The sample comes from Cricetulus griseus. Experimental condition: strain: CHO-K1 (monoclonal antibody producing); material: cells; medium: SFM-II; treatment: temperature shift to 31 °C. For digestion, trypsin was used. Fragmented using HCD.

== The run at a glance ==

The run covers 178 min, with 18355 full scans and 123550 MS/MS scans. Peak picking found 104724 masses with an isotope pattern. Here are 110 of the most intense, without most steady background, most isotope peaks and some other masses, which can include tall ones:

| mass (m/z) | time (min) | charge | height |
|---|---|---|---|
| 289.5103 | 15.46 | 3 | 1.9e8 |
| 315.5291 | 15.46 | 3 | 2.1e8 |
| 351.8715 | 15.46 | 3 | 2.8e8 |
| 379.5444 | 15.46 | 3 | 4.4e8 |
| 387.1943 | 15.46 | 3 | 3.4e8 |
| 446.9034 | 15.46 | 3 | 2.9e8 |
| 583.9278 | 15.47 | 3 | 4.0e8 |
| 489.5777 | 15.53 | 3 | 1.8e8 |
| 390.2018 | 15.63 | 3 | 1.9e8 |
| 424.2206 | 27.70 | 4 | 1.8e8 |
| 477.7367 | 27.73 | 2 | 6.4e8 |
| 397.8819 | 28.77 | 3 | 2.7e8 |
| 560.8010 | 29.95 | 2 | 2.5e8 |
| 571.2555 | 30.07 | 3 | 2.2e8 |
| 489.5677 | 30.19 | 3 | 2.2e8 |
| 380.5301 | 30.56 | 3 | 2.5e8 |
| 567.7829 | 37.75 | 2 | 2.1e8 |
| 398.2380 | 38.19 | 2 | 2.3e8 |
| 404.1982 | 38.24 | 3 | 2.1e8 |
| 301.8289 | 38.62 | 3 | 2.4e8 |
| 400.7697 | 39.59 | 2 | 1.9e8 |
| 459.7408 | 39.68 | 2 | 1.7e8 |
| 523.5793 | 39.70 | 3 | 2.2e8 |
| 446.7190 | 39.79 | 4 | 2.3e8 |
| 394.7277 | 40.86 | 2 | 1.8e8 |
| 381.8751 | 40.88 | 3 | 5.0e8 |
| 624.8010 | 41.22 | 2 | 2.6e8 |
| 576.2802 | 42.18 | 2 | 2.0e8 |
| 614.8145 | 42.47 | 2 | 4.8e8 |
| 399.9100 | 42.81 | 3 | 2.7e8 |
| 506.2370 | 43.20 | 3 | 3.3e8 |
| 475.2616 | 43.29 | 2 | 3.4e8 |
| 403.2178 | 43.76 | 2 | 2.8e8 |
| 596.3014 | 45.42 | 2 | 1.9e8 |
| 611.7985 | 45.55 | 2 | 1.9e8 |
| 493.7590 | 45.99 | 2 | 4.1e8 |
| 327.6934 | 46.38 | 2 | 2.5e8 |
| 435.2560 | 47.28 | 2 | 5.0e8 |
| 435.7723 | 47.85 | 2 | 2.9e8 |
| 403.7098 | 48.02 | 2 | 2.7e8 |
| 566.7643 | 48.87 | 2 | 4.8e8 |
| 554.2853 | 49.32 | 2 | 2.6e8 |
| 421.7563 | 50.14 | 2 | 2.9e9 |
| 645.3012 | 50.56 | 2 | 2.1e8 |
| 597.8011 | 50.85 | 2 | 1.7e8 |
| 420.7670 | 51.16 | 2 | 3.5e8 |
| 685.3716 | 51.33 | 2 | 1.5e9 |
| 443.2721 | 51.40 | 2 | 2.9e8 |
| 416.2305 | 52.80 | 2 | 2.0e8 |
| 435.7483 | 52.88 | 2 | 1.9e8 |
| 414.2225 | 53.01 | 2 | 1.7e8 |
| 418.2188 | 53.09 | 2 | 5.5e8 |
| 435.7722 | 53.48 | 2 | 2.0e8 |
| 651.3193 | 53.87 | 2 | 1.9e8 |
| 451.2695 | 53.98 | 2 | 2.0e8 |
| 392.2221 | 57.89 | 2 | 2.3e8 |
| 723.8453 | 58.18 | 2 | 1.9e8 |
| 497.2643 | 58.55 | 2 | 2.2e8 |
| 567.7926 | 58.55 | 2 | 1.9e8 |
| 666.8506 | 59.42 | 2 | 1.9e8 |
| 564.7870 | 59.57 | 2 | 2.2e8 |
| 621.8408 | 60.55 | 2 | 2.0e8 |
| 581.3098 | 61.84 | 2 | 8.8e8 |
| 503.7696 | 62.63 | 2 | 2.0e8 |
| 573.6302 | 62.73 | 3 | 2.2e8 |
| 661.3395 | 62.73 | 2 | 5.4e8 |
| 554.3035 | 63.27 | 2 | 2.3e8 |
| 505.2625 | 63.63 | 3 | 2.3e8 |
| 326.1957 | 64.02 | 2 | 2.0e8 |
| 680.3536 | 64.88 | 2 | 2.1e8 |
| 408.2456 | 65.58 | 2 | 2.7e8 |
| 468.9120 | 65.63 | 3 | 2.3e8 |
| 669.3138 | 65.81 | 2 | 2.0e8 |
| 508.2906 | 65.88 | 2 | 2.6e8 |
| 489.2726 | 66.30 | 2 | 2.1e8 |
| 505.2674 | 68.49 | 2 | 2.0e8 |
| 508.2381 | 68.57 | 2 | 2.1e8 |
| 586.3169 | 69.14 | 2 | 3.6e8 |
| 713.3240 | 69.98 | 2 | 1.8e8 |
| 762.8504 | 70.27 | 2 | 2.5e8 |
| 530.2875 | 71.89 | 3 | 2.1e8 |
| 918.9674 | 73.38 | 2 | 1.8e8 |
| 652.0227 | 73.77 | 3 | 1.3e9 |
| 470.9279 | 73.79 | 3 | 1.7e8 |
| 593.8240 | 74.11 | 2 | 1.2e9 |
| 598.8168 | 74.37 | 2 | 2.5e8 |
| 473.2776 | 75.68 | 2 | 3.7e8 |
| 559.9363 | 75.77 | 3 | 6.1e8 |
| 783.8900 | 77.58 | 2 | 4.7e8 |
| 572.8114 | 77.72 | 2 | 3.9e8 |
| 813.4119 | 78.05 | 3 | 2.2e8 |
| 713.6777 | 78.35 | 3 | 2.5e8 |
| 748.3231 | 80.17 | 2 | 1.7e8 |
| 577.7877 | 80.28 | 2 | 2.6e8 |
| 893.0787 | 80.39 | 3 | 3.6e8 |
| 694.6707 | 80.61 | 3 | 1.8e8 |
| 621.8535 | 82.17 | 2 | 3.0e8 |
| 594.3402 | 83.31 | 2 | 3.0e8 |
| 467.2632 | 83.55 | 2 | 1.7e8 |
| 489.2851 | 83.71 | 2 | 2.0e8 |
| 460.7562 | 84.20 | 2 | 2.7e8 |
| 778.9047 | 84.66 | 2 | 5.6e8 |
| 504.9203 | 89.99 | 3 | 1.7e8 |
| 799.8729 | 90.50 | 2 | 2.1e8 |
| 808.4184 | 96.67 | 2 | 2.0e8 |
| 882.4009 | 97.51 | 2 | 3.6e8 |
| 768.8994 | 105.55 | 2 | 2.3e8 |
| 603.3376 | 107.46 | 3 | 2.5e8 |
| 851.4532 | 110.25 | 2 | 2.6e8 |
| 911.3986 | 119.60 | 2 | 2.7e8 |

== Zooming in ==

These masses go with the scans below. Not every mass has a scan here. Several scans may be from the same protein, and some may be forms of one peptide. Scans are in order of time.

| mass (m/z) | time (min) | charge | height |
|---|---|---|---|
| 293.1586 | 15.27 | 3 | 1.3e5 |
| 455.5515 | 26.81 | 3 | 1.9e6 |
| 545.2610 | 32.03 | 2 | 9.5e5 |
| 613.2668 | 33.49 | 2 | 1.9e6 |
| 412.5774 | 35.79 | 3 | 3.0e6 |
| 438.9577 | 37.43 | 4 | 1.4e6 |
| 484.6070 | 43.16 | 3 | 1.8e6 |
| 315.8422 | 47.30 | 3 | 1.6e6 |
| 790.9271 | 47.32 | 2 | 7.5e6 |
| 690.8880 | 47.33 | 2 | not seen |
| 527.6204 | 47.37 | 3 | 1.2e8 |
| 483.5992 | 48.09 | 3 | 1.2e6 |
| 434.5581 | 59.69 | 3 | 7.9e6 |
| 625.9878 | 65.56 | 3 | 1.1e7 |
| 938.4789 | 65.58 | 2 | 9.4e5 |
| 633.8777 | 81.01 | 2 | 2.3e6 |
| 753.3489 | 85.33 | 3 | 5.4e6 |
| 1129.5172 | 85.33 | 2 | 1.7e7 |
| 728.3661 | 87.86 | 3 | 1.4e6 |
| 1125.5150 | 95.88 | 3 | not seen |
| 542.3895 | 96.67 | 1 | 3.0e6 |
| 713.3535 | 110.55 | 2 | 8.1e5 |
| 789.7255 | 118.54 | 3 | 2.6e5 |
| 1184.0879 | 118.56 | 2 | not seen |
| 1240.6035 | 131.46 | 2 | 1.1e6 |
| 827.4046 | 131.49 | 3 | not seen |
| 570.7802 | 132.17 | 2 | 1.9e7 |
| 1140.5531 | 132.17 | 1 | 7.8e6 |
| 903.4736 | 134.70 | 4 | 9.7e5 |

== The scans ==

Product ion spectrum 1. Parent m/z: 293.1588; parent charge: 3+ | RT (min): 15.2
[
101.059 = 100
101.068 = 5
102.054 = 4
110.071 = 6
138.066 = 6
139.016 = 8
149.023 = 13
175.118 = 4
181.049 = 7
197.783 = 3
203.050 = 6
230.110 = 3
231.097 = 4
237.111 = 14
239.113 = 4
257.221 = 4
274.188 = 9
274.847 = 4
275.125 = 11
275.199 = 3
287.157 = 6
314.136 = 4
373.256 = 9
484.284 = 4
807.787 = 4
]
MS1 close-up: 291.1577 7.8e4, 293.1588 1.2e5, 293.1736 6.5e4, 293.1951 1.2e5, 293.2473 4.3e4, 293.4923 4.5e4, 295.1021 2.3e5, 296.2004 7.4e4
Assignments: 102.05 -> imm E, 110.07 -> imm H, 138.07 -> b2(2+), 175.12 -> y1, 274.19 -> y2, 275.13 -> b2, 287.16 -> p-H2O(3+), 373.26 -> y3, 484.28 -> y4-H2O
Likeliest peptide: HHTEVVR (0.98)

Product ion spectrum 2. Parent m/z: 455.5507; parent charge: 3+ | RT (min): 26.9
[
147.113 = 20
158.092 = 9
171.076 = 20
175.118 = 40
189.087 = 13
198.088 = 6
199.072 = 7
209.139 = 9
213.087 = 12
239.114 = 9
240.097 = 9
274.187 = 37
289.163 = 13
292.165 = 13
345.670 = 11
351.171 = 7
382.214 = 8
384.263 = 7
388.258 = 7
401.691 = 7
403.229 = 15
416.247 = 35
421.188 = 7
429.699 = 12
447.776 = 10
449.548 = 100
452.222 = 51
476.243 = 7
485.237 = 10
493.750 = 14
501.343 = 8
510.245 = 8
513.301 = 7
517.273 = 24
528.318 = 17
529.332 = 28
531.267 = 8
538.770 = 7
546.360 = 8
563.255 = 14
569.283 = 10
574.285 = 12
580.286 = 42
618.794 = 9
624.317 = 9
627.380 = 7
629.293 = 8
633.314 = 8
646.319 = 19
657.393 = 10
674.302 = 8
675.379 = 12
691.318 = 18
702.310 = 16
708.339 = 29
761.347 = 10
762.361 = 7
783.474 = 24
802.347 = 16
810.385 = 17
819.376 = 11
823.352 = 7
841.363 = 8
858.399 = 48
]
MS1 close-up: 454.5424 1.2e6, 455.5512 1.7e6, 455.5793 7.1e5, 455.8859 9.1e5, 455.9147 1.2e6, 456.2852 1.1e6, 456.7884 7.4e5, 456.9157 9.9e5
Assignments: 158.09 -> y1-NH3, 175.12 -> y1, 198.09 -> b2-H2O, 199.07 -> b2-NH3, 274.19 -> y2, 351.17 -> a3, 403.23 -> y3, 421.19 -> y7-NH3(2+), 429.70 -> y7(2+), 449.55 -> p-H2O(3+), 485.24 -> y8-NH3(2+), 493.75 -> y8(2+), 517.27 -> y4, 618.79 -> y10(2+), 629.29 -> y5-NH3, 646.32 -> y5, 702.31 -> b6-NH3, 761.35 -> y6, 841.36 -> y7-NH3, 858.40 -> y7
Likeliest peptide: QSYKPDENEVR (0.99)

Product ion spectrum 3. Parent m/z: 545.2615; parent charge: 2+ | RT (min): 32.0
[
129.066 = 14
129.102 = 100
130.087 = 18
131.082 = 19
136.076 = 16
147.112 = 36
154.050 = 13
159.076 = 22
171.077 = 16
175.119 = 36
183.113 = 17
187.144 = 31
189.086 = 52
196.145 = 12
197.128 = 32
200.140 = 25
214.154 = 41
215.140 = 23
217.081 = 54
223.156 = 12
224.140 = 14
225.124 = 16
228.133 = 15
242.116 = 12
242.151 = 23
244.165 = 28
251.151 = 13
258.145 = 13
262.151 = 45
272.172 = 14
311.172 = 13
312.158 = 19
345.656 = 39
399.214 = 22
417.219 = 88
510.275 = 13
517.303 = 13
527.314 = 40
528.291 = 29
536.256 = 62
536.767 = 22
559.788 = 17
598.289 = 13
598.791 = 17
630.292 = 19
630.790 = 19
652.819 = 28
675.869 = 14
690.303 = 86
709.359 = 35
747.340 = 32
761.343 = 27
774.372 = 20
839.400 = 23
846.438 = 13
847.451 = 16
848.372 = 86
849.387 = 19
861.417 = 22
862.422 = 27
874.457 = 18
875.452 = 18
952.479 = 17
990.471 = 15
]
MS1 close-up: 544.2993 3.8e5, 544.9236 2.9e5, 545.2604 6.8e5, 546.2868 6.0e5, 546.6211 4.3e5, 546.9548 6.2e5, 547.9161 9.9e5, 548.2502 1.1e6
Assignments: 175.12 -> y1, 214.15 -> a2, 224.14 -> b2-H2O, 225.12 -> b2-NH3, 242.15 -> b2, 262.15 -> y2, 311.17 -> b3-H2O, 312.16 -> b3-NH3, 345.66 -> y6(2+), 536.26 -> p-H2O(2+), 690.30 -> y6, 761.34 -> y7, 848.37 -> y8
Likeliest peptide: QLSAPTDDSR (0.99)

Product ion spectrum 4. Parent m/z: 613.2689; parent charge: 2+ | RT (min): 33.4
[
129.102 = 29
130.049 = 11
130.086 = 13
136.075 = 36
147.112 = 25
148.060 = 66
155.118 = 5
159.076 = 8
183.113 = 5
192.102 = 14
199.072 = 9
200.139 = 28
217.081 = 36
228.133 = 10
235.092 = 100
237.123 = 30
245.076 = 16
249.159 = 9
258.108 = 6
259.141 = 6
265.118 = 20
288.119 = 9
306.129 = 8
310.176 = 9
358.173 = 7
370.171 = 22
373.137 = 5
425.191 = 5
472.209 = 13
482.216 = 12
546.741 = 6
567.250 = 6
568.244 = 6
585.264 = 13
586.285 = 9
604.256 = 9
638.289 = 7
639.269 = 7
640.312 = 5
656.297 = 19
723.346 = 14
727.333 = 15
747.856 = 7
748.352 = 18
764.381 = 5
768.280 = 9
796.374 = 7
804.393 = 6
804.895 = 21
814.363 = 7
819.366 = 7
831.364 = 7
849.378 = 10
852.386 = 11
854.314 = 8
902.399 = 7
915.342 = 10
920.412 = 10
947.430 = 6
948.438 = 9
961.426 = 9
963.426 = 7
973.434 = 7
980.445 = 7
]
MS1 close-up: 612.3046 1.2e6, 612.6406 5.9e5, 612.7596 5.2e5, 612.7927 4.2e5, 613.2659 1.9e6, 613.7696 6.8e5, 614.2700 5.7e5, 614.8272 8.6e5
Assignments: 130.05 -> y1-H2O, 136.08 -> imm Y, 148.06 -> y1, 159.08 -> internal AS, 217.08 -> y2-H2O, 235.09 -> y2, 237.12 -> a2, 265.12 -> b2, 288.12 -> y3-H2O, 306.13 -> y3, 370.17 -> internal PSGQ, 831.36 -> b9-H2O, 849.38 -> b9, 902.40 -> b10-H2O, 920.41 -> b10, 961.43 -> y11, 973.43 -> b11-H2O
Likeliest peptide: YTPSGQSGAAASE (0.85); alternatively none of these (0.15)

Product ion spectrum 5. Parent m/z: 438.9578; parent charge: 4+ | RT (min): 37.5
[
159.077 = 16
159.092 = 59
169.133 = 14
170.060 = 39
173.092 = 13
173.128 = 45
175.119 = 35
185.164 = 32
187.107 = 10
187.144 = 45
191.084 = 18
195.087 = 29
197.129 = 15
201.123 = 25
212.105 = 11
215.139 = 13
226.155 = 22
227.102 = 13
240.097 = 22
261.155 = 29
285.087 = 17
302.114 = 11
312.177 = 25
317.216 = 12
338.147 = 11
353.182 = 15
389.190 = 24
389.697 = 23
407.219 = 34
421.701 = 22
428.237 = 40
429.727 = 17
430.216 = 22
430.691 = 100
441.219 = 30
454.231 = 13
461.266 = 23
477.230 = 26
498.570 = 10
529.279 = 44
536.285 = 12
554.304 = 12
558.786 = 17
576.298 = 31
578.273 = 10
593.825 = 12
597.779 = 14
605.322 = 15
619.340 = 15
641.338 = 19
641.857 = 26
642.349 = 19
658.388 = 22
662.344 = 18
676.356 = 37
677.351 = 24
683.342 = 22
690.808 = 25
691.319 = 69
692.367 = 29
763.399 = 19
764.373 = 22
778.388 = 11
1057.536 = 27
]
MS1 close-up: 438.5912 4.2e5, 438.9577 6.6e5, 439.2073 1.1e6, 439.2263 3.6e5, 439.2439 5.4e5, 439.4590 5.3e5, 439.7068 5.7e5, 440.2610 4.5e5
Assignments: 159.08 -> b2, 175.12 -> y1, 212.11 -> y3-H2O(2+), 312.18 -> y2, 441.22 -> y3, 498.57 -> y13(3+), 536.29 -> y4-H2O, 554.30 -> y4, 597.78 -> y10(2+), 641.34 -> y5, 690.81 -> y12(2+)
Likeliest peptide: ASTLDAHEEASSIEHR (0.90)

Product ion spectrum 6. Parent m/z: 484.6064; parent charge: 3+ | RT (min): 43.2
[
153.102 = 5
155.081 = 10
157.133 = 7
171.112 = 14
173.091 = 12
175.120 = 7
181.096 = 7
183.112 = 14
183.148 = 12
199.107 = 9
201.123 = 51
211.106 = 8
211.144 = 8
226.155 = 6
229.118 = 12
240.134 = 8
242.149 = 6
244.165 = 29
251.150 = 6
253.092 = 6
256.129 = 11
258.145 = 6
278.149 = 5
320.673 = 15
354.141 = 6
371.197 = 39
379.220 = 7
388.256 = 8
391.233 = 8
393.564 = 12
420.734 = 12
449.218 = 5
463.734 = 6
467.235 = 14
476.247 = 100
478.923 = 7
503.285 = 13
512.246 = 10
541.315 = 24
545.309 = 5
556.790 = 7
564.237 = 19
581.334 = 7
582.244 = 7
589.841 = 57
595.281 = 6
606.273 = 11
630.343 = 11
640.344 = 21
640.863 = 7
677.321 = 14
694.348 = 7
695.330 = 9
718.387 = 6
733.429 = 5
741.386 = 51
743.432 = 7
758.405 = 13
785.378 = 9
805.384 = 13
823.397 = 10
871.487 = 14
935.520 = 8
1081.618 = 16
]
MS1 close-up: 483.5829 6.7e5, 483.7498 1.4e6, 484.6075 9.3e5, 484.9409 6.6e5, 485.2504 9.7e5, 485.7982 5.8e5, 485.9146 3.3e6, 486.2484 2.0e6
Assignments: 155.08 -> b2-H2O, 173.09 -> b2, 226.16 -> y2-H2O, 242.15 -> y4-H2O(2+), 244.17 -> y2, 256.13 -> b3-H2O, 393.56 -> y10(3+), 541.32 -> y9(2+), 581.33 -> b6, 589.84 -> y10(2+), 630.34 -> y5, 758.41 -> y6, 871.49 -> y7, 1081.62 -> y9
Likeliest peptide: ATTPPIIQEEKPK (0.99)

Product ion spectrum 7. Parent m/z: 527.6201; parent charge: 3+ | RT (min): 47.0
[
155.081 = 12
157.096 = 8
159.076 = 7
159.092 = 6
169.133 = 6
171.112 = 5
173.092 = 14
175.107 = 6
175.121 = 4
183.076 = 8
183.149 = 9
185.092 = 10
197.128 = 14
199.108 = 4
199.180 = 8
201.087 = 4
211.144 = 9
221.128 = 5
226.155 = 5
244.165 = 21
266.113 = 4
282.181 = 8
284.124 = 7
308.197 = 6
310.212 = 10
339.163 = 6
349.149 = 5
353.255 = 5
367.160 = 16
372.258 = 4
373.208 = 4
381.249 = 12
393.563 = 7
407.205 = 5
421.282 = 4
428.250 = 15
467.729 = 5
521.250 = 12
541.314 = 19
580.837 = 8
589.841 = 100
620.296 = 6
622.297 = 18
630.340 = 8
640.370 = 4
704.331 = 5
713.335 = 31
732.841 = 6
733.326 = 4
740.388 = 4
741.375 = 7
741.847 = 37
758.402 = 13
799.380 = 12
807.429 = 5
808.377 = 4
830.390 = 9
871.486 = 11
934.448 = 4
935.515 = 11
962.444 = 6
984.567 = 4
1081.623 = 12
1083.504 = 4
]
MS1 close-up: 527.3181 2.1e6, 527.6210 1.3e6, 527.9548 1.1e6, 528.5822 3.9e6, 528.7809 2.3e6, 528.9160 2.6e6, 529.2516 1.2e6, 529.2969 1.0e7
Compared with scan 6, the neutral mass is about 129.04 Da heavier. The peaks in common include scan 6's y2, y5, y6, y7, y9, y9(2+) and y10(2+).
Assignments: 173.09 -> a2, 183.08 -> b2-H2O, 201.09 -> b2, 226.16 -> y2-H2O, 244.17 -> y2, 284.12 -> b3-H2O, 308.20 -> internal PPI, 372.26 -> y3, 421.28 -> internal PPII, 541.31 -> y9(2+), 580.84 -> y10-H2O(2+), 589.84 -> y10(2+), 630.34 -> y5, 640.37 -> y11(2+), 740.39 -> y6-H2O, 741.38 -> y6-NH3, 758.40 -> y6, 871.49 -> y7, 984.57 -> y8, 1081.62 -> y9
Likeliest peptide: EATTPPIIQEEKPK (0.99)

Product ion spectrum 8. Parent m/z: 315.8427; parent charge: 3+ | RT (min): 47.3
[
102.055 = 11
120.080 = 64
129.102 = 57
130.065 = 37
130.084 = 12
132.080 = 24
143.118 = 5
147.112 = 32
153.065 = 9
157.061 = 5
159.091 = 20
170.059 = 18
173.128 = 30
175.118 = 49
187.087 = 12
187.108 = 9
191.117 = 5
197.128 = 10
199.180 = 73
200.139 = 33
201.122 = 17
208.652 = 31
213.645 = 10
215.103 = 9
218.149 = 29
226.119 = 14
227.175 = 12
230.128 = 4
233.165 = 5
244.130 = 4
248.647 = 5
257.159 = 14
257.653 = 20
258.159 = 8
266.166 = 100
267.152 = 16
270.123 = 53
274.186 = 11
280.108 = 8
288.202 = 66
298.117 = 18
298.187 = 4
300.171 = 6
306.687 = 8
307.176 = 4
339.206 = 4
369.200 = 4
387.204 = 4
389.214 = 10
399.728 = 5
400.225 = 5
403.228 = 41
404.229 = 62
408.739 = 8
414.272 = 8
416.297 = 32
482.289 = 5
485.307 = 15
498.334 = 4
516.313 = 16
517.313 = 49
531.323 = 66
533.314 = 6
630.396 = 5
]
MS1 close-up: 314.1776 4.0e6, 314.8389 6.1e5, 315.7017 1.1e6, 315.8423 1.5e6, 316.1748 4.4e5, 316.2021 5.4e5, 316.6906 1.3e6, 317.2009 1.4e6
Assignments: 102.06 -> a1, 159.09 -> imm W, 175.12 -> y1, 200.14 -> y3-NH3(2+), 208.65 -> y3(2+), 257.16 -> y4-H2O(2+), 257.65 -> y4-NH3(2+), 266.17 -> y4(2+), 288.20 -> y2, 298.12 -> b2-H2O, 387.20 -> a3, 400.23 -> y6-NH3(2+), 408.74 -> y6(2+), 416.30 -> y3, 531.32 -> y4, 630.40 -> y5
Likeliest peptide: EWVDKLR (0.99)

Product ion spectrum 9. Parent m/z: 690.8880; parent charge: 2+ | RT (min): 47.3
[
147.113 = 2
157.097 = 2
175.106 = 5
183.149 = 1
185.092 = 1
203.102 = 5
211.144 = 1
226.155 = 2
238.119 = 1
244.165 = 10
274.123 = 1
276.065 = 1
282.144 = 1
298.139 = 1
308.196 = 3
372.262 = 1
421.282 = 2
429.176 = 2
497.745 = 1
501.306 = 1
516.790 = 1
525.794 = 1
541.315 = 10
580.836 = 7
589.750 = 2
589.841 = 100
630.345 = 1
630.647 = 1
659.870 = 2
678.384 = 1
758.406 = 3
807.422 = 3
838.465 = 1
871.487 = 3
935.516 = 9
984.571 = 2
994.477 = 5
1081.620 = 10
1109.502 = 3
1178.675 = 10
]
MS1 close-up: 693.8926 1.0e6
Compared with scan 6, the neutral mass is about 71.04 Da lighter. Shared peaks include that scan's y2, y5, y6, y7, y9, y9(2+) and y10(2+).
Assignments: 147.11 -> y1, 175.11 -> a2, 183.15 -> internal PI-CO, 185.09 -> b2-H2O, 203.10 -> b2, 211.14 -> internal PI, 226.16 -> y2-H2O, 244.17 -> y2, 282.14 -> b3-H2O, 308.20 -> internal PPI, 372.26 -> y3, 421.28 -> internal PPII, 501.31 -> y4, 541.32 -> y9(2+), 580.84 -> y10-H2O(2+), 589.84 -> y10(2+), 630.35 -> y5, 678.38 -> internal PPIIQE, 758.41 -> y6, 871.49 -> y7, 984.57 -> y8, 1081.62 -> y9, 1178.68 -> y10
Likeliest peptide: TTPPIIQEEKPK (0.99)

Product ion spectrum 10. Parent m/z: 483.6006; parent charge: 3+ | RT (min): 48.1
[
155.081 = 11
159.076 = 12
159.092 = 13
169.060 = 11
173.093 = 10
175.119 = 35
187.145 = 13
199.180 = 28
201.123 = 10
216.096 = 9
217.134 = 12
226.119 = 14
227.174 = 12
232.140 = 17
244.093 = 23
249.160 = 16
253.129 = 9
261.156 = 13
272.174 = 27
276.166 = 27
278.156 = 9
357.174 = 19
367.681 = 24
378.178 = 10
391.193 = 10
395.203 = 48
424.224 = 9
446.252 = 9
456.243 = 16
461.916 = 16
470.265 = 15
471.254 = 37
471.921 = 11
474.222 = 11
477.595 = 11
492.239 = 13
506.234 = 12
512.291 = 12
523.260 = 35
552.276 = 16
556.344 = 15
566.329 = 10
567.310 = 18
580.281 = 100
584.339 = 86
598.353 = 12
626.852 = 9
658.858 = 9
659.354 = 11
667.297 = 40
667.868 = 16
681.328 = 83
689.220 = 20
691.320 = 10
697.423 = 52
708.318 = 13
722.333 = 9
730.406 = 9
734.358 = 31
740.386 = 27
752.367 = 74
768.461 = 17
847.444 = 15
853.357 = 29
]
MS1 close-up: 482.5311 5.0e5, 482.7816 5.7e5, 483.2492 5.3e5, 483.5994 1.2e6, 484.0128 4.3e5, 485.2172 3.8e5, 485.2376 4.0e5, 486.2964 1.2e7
Assignments: 155.08 -> internal AT-H2O, 159.08 -> internal TG, 173.09 -> internal AT, 175.12 -> y1, 199.18 -> internal LI-CO, 216.10 -> internal NE-CO, 227.17 -> internal LI, 232.14 -> y2, 244.09 -> internal NE, 357.17 -> internal NEL, 367.68 -> y7-H2O(2+), 378.18 -> y3-NH3, 395.20 -> y3, 424.22 -> y8-H2O(2+), 456.24 -> internal VNEL, 471.25 -> b4, 477.60 -> p-H2O(3+), 506.23 -> y4-NH3, 523.26 -> y4, 556.34 -> a5, 566.33 -> b5-H2O, 567.31 -> b5-NH3, 580.28 -> y5, 584.34 -> b5, 681.33 -> y6, 697.42 -> b6, 734.36 -> y7-H2O, 752.37 -> y7, 768.46 -> b7, 847.44 -> y8-H2O
Likeliest peptide: KVNELIATGQYGR (0.99)

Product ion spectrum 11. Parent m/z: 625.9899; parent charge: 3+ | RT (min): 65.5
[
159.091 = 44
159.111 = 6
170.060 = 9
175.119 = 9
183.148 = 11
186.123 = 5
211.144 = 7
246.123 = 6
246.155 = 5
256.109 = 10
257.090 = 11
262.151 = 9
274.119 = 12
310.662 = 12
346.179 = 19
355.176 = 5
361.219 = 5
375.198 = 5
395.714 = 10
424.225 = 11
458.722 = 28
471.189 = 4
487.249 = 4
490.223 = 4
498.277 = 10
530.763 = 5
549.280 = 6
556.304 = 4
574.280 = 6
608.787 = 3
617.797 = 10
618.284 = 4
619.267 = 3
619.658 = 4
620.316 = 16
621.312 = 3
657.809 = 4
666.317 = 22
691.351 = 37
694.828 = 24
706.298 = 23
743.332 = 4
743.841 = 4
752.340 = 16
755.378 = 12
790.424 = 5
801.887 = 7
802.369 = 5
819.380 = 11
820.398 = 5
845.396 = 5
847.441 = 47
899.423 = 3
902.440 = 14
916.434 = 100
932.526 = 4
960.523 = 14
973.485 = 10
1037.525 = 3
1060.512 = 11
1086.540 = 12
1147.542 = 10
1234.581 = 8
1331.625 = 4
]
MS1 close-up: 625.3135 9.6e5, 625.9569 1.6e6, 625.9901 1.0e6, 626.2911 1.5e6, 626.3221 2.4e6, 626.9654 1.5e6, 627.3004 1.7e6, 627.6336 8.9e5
Assignments: 175.12 -> y1, 183.15 -> internal IP-CO, 211.14 -> internal IP, 246.16 -> y2, 310.66 -> b7(2+), 346.18 -> b8(2+), 375.20 -> y3, 395.71 -> b9(2+), 424.23 -> b10(2+), 458.72 -> y8(2+), 490.22 -> y4, 549.28 -> b6, 619.27 -> y5, 620.32 -> b7, 691.35 -> b8, 706.30 -> y6, 790.42 -> b9, 819.38 -> y7, 847.44 -> b10, 916.43 -> y8, 932.53 -> a11, 960.52 -> b11, 1086.54 -> y10
Likeliest peptide: HVSPAGAAVGIPLSEDEAR (0.99)
Probably co-isolated: WSVDGPSSSAFQEHVSR, 3+, precursor 625.96. Ions: 262.15 -> y2, 274.12 -> b2, 361.22 -> y3, 498.28 -> y4, 755.38 -> y6, 902.44 -> y7, 973.49 -> y8, 1060.51 -> y9, 1147.54 -> y10, 1234.58 -> y11, 1331.63 -> y12

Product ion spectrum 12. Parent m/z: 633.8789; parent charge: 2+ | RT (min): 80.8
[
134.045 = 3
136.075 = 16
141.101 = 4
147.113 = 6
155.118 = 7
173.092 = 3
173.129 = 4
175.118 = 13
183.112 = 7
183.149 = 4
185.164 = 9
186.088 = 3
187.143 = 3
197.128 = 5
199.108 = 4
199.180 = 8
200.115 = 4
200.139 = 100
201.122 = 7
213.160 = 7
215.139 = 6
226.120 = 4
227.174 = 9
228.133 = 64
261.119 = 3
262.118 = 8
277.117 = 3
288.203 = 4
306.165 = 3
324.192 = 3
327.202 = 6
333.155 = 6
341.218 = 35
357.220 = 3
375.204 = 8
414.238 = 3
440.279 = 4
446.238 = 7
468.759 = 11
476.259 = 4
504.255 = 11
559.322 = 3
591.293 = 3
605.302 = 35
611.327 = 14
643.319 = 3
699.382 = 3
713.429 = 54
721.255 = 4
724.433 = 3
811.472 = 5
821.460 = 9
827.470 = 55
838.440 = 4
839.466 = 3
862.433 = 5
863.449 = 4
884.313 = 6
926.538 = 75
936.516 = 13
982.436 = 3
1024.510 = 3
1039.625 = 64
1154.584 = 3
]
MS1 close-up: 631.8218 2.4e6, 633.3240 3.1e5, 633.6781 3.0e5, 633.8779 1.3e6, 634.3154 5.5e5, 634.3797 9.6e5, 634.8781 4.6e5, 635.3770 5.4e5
Assignments: 173.13 -> internal TV-CO, 175.12 -> y1, 183.11 -> internal TV-H2O, 185.16 -> internal IV-CO, 199.18 -> internal II-CO, 200.14 -> a2, 201.12 -> internal TV, 213.16 -> internal IV, 226.12 -> internal PQ, 227.17 -> internal II, 228.13 -> b2, 288.20 -> y2, 324.19 -> b3-NH3, 327.20 -> internal IVN, 341.22 -> b3, 357.22 -> y6(2+), 414.24 -> y7(2+), 713.43 -> y6, 827.47 -> y7, 926.54 -> y8, 1039.63 -> y9
Likeliest peptide: NIIVNPQTVLR (0.99)

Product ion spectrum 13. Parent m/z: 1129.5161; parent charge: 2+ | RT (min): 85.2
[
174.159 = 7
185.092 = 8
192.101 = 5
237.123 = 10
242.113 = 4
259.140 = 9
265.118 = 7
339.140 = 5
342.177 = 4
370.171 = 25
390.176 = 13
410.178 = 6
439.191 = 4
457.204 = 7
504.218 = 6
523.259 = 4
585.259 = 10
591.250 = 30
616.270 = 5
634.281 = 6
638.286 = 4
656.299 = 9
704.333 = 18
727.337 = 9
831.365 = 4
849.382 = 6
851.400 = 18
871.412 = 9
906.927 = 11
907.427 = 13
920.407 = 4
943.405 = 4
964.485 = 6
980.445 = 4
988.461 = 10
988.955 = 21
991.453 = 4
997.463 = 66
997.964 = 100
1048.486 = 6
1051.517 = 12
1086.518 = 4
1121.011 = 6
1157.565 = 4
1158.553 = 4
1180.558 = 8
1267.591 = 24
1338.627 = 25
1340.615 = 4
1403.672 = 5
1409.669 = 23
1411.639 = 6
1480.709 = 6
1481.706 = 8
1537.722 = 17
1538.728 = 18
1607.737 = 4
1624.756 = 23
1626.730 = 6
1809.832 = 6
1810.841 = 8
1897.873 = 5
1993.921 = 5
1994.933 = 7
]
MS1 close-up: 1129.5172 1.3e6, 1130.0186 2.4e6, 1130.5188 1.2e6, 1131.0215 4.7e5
Relative to scan 4, the neutral mass is about 1032.49 Da heavier. Shared peaks include scan 4's b2 and b10. Moved by the same mass: scan 4's y1 to 1180.56 (y10 here), y2 to 1267.59 (y11 here), y3 to 1338.63 (y12 here), y11 to 1993.92 (y20 here).
Assignments: 185.09 -> internal PS, 237.12 -> a2, 242.11 -> internal PSG, 265.12 -> b2, 339.14 -> internal SNH, 370.17 -> internal PSGQ, 390.18 -> y3, 410.18 -> internal SNHA, 457.20 -> internal PSGQS, 504.22 -> y4, 591.25 -> y5, 616.27 -> b6-H2O, 634.28 -> b6, 704.33 -> y6, 831.37 -> b9-H2O, 851.40 -> y7, 920.41 -> b10, 964.49 -> y8, 988.46 -> y20-H2O(2+), 988.96 -> y20-NH3(2+), 991.45 -> b11, 997.46 -> y20(2+), 997.96 -> y20(2+) iso1, 1051.52 -> y9, 1121.01 -> p-NH3(2+), 1180.56 -> y10, 1267.59 -> y11, 1338.63 -> y12, 1409.67 -> y13, 1480.71 -> y14, 1481.71 -> y14 iso1, 1537.72 -> y15, 1538.73 -> y15 iso1, 1607.74 -> y16-NH3, 1624.76 -> y16, 1809.83 -> y18, 1810.84 -> y18 iso1, 1993.92 -> y20, 1994.93 -> y20 iso1
Likeliest peptide: YTPSGQSGAAASESLFISNHAY (0.99)

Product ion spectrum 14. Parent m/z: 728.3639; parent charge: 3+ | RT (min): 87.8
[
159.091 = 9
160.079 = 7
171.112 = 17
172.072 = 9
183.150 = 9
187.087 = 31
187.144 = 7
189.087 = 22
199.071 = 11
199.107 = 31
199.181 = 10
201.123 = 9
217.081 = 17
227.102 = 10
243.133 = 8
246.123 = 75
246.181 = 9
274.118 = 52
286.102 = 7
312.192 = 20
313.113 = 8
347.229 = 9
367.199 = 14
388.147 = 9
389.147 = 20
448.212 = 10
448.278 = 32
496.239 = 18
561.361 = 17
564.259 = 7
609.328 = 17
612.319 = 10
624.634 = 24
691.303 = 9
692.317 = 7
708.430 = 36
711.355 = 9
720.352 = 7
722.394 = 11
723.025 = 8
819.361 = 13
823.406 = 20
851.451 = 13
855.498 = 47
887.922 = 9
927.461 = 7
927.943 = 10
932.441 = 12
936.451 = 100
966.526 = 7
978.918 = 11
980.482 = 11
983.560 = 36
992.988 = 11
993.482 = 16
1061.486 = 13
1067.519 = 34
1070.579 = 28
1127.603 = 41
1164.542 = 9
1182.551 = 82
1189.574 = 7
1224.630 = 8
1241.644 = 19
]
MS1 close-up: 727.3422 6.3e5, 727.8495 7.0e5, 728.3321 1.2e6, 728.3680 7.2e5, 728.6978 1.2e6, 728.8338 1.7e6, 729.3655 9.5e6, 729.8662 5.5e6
Assignments: 171.11 -> a2, 199.11 -> b2, 312.19 -> b3, 388.15 -> internal QDSG, 448.21 -> y4, 624.63 -> y16(3+), 691.30 -> y6, 819.36 -> y7, 823.41 -> y14(2+), 887.92 -> y15(2+), 927.46 -> y16-H2O(2+), 927.94 -> y16-NH3(2+), 932.44 -> y8, 936.45 -> y16(2+), 992.99 -> y17(2+), 993.48 -> y17(2+) iso1, 1061.49 -> y9, 1189.57 -> y10
Likeliest peptide: TPLPEIDLDKELQQDSGER (0.99)
Probably co-isolated: SWDSEEILEGYK, 2+, precursor 728.33. Ions: 274.12 -> b2, 367.20 -> y3, 389.15 -> b3, 496.24 -> y4, 851.45 -> y7, 1067.52 -> y9, 1182.55 -> y10

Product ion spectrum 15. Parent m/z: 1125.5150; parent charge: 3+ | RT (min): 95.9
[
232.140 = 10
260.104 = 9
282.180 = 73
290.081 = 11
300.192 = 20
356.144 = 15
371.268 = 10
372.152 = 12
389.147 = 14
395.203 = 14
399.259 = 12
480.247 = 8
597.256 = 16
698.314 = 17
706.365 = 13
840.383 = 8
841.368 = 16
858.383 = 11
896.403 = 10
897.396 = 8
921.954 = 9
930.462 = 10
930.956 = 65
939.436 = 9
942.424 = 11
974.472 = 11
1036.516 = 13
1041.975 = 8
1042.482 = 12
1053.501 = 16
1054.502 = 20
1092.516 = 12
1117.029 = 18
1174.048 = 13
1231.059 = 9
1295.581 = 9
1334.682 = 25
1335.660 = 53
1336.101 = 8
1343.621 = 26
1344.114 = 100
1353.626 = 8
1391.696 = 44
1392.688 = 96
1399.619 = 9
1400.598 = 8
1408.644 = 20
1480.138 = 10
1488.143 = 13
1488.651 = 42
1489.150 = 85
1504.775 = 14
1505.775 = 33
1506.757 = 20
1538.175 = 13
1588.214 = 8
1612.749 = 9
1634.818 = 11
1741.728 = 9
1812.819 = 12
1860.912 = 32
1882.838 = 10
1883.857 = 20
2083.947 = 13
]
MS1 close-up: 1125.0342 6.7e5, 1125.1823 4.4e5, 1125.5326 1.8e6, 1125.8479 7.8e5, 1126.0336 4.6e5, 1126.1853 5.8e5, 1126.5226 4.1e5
Assignments: 282.18 -> b3-H2O, 300.19 -> b3, 356.14 -> internal EPE, 371.27 -> a4, 399.26 -> b4, 706.37 -> y6, 896.40 -> b8-H2O, 942.42 -> y17(2+), 1036.52 -> y9, 1042.48 -> y19(2+), 1231.06 -> y22(2+), 1295.58 -> y23(2+), 1344.11 -> y24(2+), 1353.63 -> y12, 1399.62 -> y25-H2O(2+), 1408.64 -> y25(2+), 1480.14 -> y26-NH3(2+), 1488.65 -> y26(2+), 1489.15 -> y26(2+) iso1, 1538.18 -> y27(2+), 1741.73 -> y15, 1812.82 -> y16, 1883.86 -> y17, 2083.95 -> y19
Likeliest peptide: VTVVC[Carbamidomethyl]EPEDYVTVAAEMQN[Deamidated]SDSKDTSLETR (0.80); alternatively none of these (0.20)

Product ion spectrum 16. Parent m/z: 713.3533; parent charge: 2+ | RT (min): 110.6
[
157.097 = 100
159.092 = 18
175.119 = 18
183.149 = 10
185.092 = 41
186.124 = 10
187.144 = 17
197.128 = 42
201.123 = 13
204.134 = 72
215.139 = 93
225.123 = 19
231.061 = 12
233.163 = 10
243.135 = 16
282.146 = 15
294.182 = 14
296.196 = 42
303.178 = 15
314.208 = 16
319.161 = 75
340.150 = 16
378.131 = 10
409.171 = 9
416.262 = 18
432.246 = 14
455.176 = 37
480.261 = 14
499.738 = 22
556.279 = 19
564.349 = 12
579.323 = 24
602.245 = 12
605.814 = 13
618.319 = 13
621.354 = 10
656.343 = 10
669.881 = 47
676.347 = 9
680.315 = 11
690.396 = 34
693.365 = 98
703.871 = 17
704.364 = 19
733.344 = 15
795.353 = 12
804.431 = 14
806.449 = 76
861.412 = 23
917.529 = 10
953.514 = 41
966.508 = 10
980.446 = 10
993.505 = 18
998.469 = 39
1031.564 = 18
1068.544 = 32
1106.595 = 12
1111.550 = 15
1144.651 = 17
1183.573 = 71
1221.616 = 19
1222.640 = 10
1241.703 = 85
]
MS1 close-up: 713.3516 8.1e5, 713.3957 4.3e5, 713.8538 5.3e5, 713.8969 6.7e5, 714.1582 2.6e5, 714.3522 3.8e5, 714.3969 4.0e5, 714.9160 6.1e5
Assignments: 175.12 -> y1, 215.14 -> a2, 225.12 -> b2-H2O, 243.14 -> b2, 303.18 -> y2, 340.15 -> b3-H2O, 378.13 -> internal N[Deamidated]DF, 416.26 -> y3, 455.18 -> b4-H2O, 579.32 -> y4, 602.25 -> b5-H2O, 676.35 -> y5-NH3, 693.37 -> y5, 733.34 -> b6, 806.45 -> y6, 953.51 -> y7, 1068.54 -> y8, 1183.57 -> y9
Likeliest peptide: ELN[Deamidated]DFINYLQR (0.99)

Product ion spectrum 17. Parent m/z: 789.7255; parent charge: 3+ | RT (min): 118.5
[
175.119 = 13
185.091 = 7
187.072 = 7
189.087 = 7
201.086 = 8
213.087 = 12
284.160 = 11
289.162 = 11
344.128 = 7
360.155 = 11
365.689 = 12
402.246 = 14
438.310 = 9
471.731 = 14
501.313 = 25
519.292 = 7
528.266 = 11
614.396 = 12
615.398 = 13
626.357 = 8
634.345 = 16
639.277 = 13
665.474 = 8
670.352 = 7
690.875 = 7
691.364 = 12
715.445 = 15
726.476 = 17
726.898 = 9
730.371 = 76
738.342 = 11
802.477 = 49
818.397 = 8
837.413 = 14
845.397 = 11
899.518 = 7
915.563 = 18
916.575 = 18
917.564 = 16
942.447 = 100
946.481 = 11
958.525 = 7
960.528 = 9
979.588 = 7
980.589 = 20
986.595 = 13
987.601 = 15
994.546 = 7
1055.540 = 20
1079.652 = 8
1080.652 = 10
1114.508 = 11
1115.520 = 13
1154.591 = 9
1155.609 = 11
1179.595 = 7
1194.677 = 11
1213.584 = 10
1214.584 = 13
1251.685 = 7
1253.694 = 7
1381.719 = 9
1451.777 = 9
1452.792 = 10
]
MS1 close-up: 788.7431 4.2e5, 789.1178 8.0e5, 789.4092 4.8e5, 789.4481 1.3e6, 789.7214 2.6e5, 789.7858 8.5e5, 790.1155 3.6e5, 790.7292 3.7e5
Assignments: 175.12 -> y1, 189.09 -> b2, 284.16 -> b3-H2O, 365.69 -> y6(2+), 471.73 -> y8(2+), 528.27 -> y9(2+), 639.28 -> internal PPWEE, 670.35 -> b7, 730.37 -> y6, 738.34 -> internal PPWEEV, 845.40 -> y7, 942.45 -> y8, 946.48 -> y16(2+), 1055.54 -> y9, 1114.51 -> b10, 1115.52 -> b10 iso1, 1154.59 -> y10, 1213.58 -> b11, 1214.58 -> b11 iso1, 1253.69 -> y11
Likeliest peptide: TSLSSPPWEEVVLPDPVEETR (0.99)
Probably co-isolated: KPLVIIAEDVDGEALSTLVLNR, 3+, precursor 789.11. Ions: 289.16 -> y2, 402.25 -> y3, 438.31 -> b4, 501.31 -> y4, 614.40 -> y5, 715.45 -> y6, 802.48 -> y7, 915.56 -> y8, 979.59 -> b9, 986.60 -> y9

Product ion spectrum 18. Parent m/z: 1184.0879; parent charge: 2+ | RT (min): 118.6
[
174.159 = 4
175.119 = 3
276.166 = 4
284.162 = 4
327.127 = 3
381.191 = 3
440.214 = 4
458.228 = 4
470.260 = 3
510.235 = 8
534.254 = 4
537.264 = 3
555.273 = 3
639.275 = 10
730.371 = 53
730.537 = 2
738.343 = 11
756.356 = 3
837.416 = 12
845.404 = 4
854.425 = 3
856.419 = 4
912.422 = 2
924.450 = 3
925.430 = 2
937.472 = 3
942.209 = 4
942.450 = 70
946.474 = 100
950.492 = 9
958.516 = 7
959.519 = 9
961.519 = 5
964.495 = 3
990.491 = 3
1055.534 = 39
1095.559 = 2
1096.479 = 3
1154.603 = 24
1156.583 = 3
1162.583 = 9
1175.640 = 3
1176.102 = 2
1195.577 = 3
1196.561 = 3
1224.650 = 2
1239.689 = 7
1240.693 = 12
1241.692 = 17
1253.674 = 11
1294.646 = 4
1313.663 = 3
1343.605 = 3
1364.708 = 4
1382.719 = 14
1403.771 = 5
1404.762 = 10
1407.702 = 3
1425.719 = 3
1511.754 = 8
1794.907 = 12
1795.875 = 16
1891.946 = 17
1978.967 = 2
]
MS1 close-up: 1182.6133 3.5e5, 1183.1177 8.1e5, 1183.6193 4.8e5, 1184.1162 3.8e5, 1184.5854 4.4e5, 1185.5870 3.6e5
The same neutral mass as scan 17, in a different charge state and at about the same time. Shared peaks include that scan's y1, y6, y7, y8, y9, y10, y11 and y16(2+).
Assignments: 175.12 -> y1, 276.17 -> y2, 284.16 -> b3-H2O, 381.19 -> internal PPW, 458.23 -> b5-H2O, 510.24 -> internal PPWE, 534.25 -> y4, 555.27 -> b6-H2O, 639.28 -> internal PPWEE, 730.37 -> y6, 738.34 -> internal PPWEEV, 845.40 -> y7, 856.42 -> b8, 924.45 -> y8-H2O, 925.43 -> y8-NH3, 937.47 -> y16-H2O(2+), 942.45 -> y8, 946.47 -> y16(2+), 1055.53 -> y9, 1096.48 -> b10-H2O, 1154.60 -> y10, 1195.58 -> b11-H2O, 1253.67 -> y11, 1294.65 -> b12-H2O, 1364.71 -> y12-H2O, 1382.72 -> y12, 1407.70 -> b13-H2O, 1425.72 -> b13, 1511.75 -> y13, 1794.91 -> y15, 1891.95 -> y16, 1978.97 -> y17
Likeliest peptide: TSLSSPPWEEVVLPDPVEETR (0.99)

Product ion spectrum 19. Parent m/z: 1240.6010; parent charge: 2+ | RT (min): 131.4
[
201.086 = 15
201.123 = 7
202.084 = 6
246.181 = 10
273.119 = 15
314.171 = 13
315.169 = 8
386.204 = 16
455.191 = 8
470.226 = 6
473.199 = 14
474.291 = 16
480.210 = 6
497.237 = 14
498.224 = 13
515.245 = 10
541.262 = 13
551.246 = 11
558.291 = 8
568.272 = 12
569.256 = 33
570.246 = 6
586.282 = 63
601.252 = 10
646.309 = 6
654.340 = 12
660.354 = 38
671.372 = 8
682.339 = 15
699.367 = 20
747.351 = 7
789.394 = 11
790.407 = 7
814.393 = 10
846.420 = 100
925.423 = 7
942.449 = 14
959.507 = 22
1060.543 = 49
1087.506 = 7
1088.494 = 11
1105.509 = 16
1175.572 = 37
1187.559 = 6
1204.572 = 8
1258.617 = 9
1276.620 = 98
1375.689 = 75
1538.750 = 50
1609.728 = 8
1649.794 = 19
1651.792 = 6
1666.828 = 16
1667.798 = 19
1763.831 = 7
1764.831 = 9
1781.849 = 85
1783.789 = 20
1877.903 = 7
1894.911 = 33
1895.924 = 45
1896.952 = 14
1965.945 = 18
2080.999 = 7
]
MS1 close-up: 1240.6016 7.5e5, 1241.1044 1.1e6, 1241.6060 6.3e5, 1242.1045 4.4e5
Assignments: 201.09 -> b2, 201.12 -> internal IS, 246.18 -> y2, 273.12 -> internal SNA, 314.17 -> b3, 386.20 -> internal ISNA, 474.29 -> y4, 497.24 -> b5-H2O, 498.22 -> b5-NH3, 515.25 -> b5, 568.27 -> b6-H2O, 569.26 -> b6-NH3, 586.28 -> b6, 660.35 -> y6, 671.37 -> a7, 682.34 -> b7-NH3, 699.37 -> b7, 789.39 -> y7, 814.39 -> b8, 846.42 -> y8, 925.42 -> b9-NH3, 942.45 -> b9, 959.51 -> y9, 1060.54 -> y10, 1087.51 -> b10-H2O, 1088.49 -> b10-NH3, 1105.51 -> b10, 1175.57 -> y11, 1187.56 -> b11-NH3, 1204.57 -> b11, 1258.62 -> y12-H2O, 1276.62 -> y12, 1375.69 -> y13, 1538.75 -> y14, 1649.79 -> y15-NH3, 1666.83 -> y15, 1763.83 -> y16-H2O, 1764.83 -> y16-NH3, 1781.85 -> y16, 1894.91 -> y17, 1895.92 -> y17 iso1, 1965.95 -> y18
Likeliest peptide: AEISNAIDQYVTDTIGEGEDLVK (0.99)

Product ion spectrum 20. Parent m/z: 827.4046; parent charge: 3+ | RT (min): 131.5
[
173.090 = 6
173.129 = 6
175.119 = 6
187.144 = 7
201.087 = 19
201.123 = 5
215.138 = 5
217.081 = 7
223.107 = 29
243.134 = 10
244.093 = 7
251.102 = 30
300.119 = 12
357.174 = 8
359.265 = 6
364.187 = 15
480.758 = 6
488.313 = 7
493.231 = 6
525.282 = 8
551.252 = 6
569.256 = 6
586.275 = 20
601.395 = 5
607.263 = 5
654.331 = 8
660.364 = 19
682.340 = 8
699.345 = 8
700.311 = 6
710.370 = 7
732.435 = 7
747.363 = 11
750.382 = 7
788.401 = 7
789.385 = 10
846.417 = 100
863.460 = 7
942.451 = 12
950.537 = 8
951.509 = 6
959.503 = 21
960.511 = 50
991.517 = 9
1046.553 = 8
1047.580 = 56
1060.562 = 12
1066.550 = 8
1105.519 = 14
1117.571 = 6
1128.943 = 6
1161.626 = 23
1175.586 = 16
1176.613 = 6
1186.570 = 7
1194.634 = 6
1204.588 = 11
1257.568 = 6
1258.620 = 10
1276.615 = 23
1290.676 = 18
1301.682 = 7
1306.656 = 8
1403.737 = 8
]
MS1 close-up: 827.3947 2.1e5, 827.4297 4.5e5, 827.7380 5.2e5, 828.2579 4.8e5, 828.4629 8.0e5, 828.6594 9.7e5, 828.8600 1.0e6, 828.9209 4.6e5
Same neutral mass as scan 19, at another charge and at about the same time. The peaks in common include that scan's b11, y6, y7, y8, y9, y10, y11 and y12.
Assignments: 173.09 -> a2, 201.09 -> b2, 244.09 -> internal GEG, 357.17 -> internal IDQ, 359.27 -> y3, 569.26 -> b6-NH3, 586.28 -> b6, 660.36 -> y6, 682.34 -> b7-NH3, 789.39 -> y7, 846.42 -> y8, 942.45 -> b9, 959.50 -> y9, 1060.56 -> y10, 1105.52 -> b10, 1175.59 -> y11, 1186.57 -> b11-H2O, 1204.59 -> b11, 1258.62 -> y12-H2O, 1276.62 -> y12
Likeliest peptide: AEISNAIDQYVTDTIGEGEDLVK (0.99)
Probably co-isolated: SYLENPAFMLLDLK, 2+, precursor 827.43. Ions: 251.10 -> b2, 364.19 -> b3, 493.23 -> b4, 601.40 -> y5, 732.44 -> y6, 950.54 -> y8, 1161.63 -> y10, 1290.68 -> y11

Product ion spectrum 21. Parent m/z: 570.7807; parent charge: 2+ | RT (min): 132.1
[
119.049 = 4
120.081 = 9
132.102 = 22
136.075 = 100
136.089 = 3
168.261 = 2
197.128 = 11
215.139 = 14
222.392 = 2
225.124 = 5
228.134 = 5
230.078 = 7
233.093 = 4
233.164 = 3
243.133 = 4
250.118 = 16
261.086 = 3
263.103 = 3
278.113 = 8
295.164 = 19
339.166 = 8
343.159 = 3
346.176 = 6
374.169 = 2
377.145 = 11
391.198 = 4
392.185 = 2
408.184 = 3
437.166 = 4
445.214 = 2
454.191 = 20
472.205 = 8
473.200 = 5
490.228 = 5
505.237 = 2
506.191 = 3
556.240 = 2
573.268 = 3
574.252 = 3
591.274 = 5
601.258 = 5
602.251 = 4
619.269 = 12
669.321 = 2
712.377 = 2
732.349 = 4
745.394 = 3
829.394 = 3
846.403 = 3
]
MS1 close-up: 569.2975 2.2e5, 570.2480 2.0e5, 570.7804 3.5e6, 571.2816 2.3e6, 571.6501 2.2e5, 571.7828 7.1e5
Assignments: 120.08 -> imm F, 132.10 -> y1, 136.08 -> imm Y, 215.14 -> a2, 225.12 -> b2-H2O, 228.13 -> internal LN, 230.08 -> internal ND, 243.13 -> b2, 250.12 -> internal NY-CO, 263.10 -> internal DF, 278.11 -> internal NY, 295.16 -> y2, 339.17 -> b3-H2O, 343.16 -> internal LND, 377.15 -> internal NDF, 391.20 -> y3-H2O, 392.19 -> y3-NH3, 454.19 -> b4-H2O, 472.21 -> b4, 490.23 -> internal LNDF, 591.27 -> a5, 601.26 -> b5-H2O, 602.25 -> b5-NH3, 619.27 -> b5, 732.35 -> b6, 846.40 -> b7
Likeliest peptide: ELNDFINYL (0.99)

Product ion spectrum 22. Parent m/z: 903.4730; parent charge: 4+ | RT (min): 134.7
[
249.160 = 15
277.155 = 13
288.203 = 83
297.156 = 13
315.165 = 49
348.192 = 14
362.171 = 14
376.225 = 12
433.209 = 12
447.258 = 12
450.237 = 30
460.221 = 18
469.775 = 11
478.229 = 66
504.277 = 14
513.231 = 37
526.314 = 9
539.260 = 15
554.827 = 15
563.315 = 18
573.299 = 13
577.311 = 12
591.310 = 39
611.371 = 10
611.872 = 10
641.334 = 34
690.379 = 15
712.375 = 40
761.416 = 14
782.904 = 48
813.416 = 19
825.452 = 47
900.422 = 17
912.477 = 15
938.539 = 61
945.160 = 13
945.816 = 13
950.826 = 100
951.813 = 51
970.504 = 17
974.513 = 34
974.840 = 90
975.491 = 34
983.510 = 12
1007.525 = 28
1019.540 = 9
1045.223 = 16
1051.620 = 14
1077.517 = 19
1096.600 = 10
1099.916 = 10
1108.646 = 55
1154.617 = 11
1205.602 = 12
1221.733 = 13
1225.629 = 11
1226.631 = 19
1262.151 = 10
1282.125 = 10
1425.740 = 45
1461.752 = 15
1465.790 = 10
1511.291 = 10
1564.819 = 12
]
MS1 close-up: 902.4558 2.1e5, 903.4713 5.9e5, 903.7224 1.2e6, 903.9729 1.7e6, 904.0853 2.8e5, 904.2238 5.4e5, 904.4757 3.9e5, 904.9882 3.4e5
Assignments: 249.16 -> internal YI-CO, 277.16 -> internal YI, 288.20 -> y2, 297.16 -> b4-H2O, 315.17 -> b4, 348.19 -> internal AYI, 376.23 -> internal YIV, 447.26 -> internal VAYI, 450.24 -> a5, 460.22 -> b5-H2O, 469.78 -> y8(2+), 478.23 -> b5, 504.28 -> y4, 526.31 -> y9(2+), 554.83 -> y10(2+), 563.32 -> a6, 573.30 -> b6-H2O, 591.31 -> b6, 611.37 -> y11(2+), 611.87 -> y11(2+) iso1, 641.33 -> y5, 690.38 -> b7, 712.38 -> y6, 761.42 -> b8, 813.42 -> y14(2+), 825.45 -> y7, 938.54 -> y8, 950.83 -> y27(3+), 974.51 -> y28(3+), 974.84 -> y28(3+) iso1, 1007.53 -> y29(3+), 1019.54 -> y18(2+), 1045.22 -> y30(3+), 1051.62 -> y9, 1108.65 -> y10, 1221.73 -> y11, 1425.74 -> y27(2+), 1465.79 -> y13
Likeliest peptide: SGVAYIVAPSGSAADKVVIEAC[Carbamidomethyl]DELGIILAHTDLR (0.99)

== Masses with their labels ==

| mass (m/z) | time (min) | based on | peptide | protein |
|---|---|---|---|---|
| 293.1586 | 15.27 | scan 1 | HHTEVVR | Mrpl21 |
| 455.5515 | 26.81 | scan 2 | QSYKPDENEVR | Atic |
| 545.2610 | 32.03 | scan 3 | QLSAPTDDSR | Cars1 |
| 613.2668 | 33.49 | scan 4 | YTPSGQSGAAASE | Aldoa |
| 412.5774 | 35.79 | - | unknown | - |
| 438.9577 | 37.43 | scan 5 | ASTLDAHEEASSIEHR | Serine/threonine-protein phosphatase 4 regulatory subunit 1 (A0A8C2LFM3) |
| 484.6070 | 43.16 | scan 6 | ATTPPIIQEEKPK | Protein disulfide-isomerase (A0A8C2LPG3) |
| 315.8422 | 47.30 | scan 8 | EWVDKLR | Atic |
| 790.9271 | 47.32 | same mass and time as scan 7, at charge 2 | EATTPPIIQEEKPK | Protein disulfide-isomerase (A0A8C2LPG3) |
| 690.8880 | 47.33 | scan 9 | TTPPIIQEEKPK | Protein disulfide-isomerase (A0A8C2LPG3) |
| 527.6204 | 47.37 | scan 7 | EATTPPIIQEEKPK | Protein disulfide-isomerase (A0A8C2LPG3) |
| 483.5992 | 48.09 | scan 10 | KVNELIATGQYGR | Mrpl21 |
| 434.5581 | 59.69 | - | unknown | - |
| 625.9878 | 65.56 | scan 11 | HVSPAGAAVGIPLSEDEAR | Atic |
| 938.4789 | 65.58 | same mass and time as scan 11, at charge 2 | HVSPAGAAVGIPLSEDEAR | Atic |
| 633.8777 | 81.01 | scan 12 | NIIVNPQTVLR | Mrpl21 |
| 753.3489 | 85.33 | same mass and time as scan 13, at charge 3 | YTPSGQSGAAASESLFISNHAY | Aldoa |
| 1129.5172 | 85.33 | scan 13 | YTPSGQSGAAASESLFISNHAY | Aldoa |
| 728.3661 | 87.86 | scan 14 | TPLPEIDLDKELQQDSGER | Serine/threonine-protein phosphatase 4 regulatory subunit 1 (A0A8C2LFM3) |
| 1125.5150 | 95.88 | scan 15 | VTVVC[Carbamidomethyl]EPEDYVTVAAEMQN[Deamidated]SDSKDTSLETR (uncertain) | Atic, if the peptide is right |
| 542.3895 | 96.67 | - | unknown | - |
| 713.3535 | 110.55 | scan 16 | ELN[Deamidated]DFINYLQR | Protein disulfide-isomerase (A0A8C2LPG3) |
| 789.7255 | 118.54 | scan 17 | TSLSSPPWEEVVLPDPVEETR | Mrpl21 |
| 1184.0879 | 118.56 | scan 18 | TSLSSPPWEEVVLPDPVEETR | Mrpl21 |
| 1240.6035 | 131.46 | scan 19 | AEISNAIDQYVTDTIGEGEDLVK | Atic |
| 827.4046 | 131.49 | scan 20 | AEISNAIDQYVTDTIGEGEDLVK | Atic |
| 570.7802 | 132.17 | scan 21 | ELNDFINYL | Protein disulfide-isomerase (A0A8C2LPG3) |
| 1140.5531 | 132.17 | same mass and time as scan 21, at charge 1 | ELNDFINYL | Protein disulfide-isomerase (A0A8C2LPG3) |
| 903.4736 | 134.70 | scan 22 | SGVAYIVAPSGSAADKVVIEAC[Carbamidomethyl]DELGIILAHTDLR | Atic |

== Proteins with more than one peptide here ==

- Scans 1, 10, 12, 17 and 18: 4 peptides of Large ribosomal subunit protein bL21m (Mrpl21, G3IEZ6). These scans cover residues 58-98 and 188-198 of its 209 residues.
- Scans 2, 8, 11, 19, 20 and 22: 5 peptides of Bifunctional purine biosynthesis protein ATIC (Atic, G3I1V4). These scans cover residues 267-285, 369-379, 485-507, 526-532 and 554-588 of its 592 residues. Scan 15 may belong here too.
- Scans 4 and 13: 2 peptides of Fructose-bisphosphate aldolase (Aldoa, A0A061IB69). These scans cover residues 397-418 of its 418 residues.
- Scans 5 and 14: 2 peptides of Serine/threonine-protein phosphatase 4 regulatory subunit 1 (A0A8C2LFM3). These scans cover residues 439-457 and 514-529 of its 928 residues.
- Scans 6, 7, 9, 16 and 21: 5 peptides of Protein disulfide-isomerase (A0A8C2LPG3). These scans cover residues 472-496 of its 505 residues.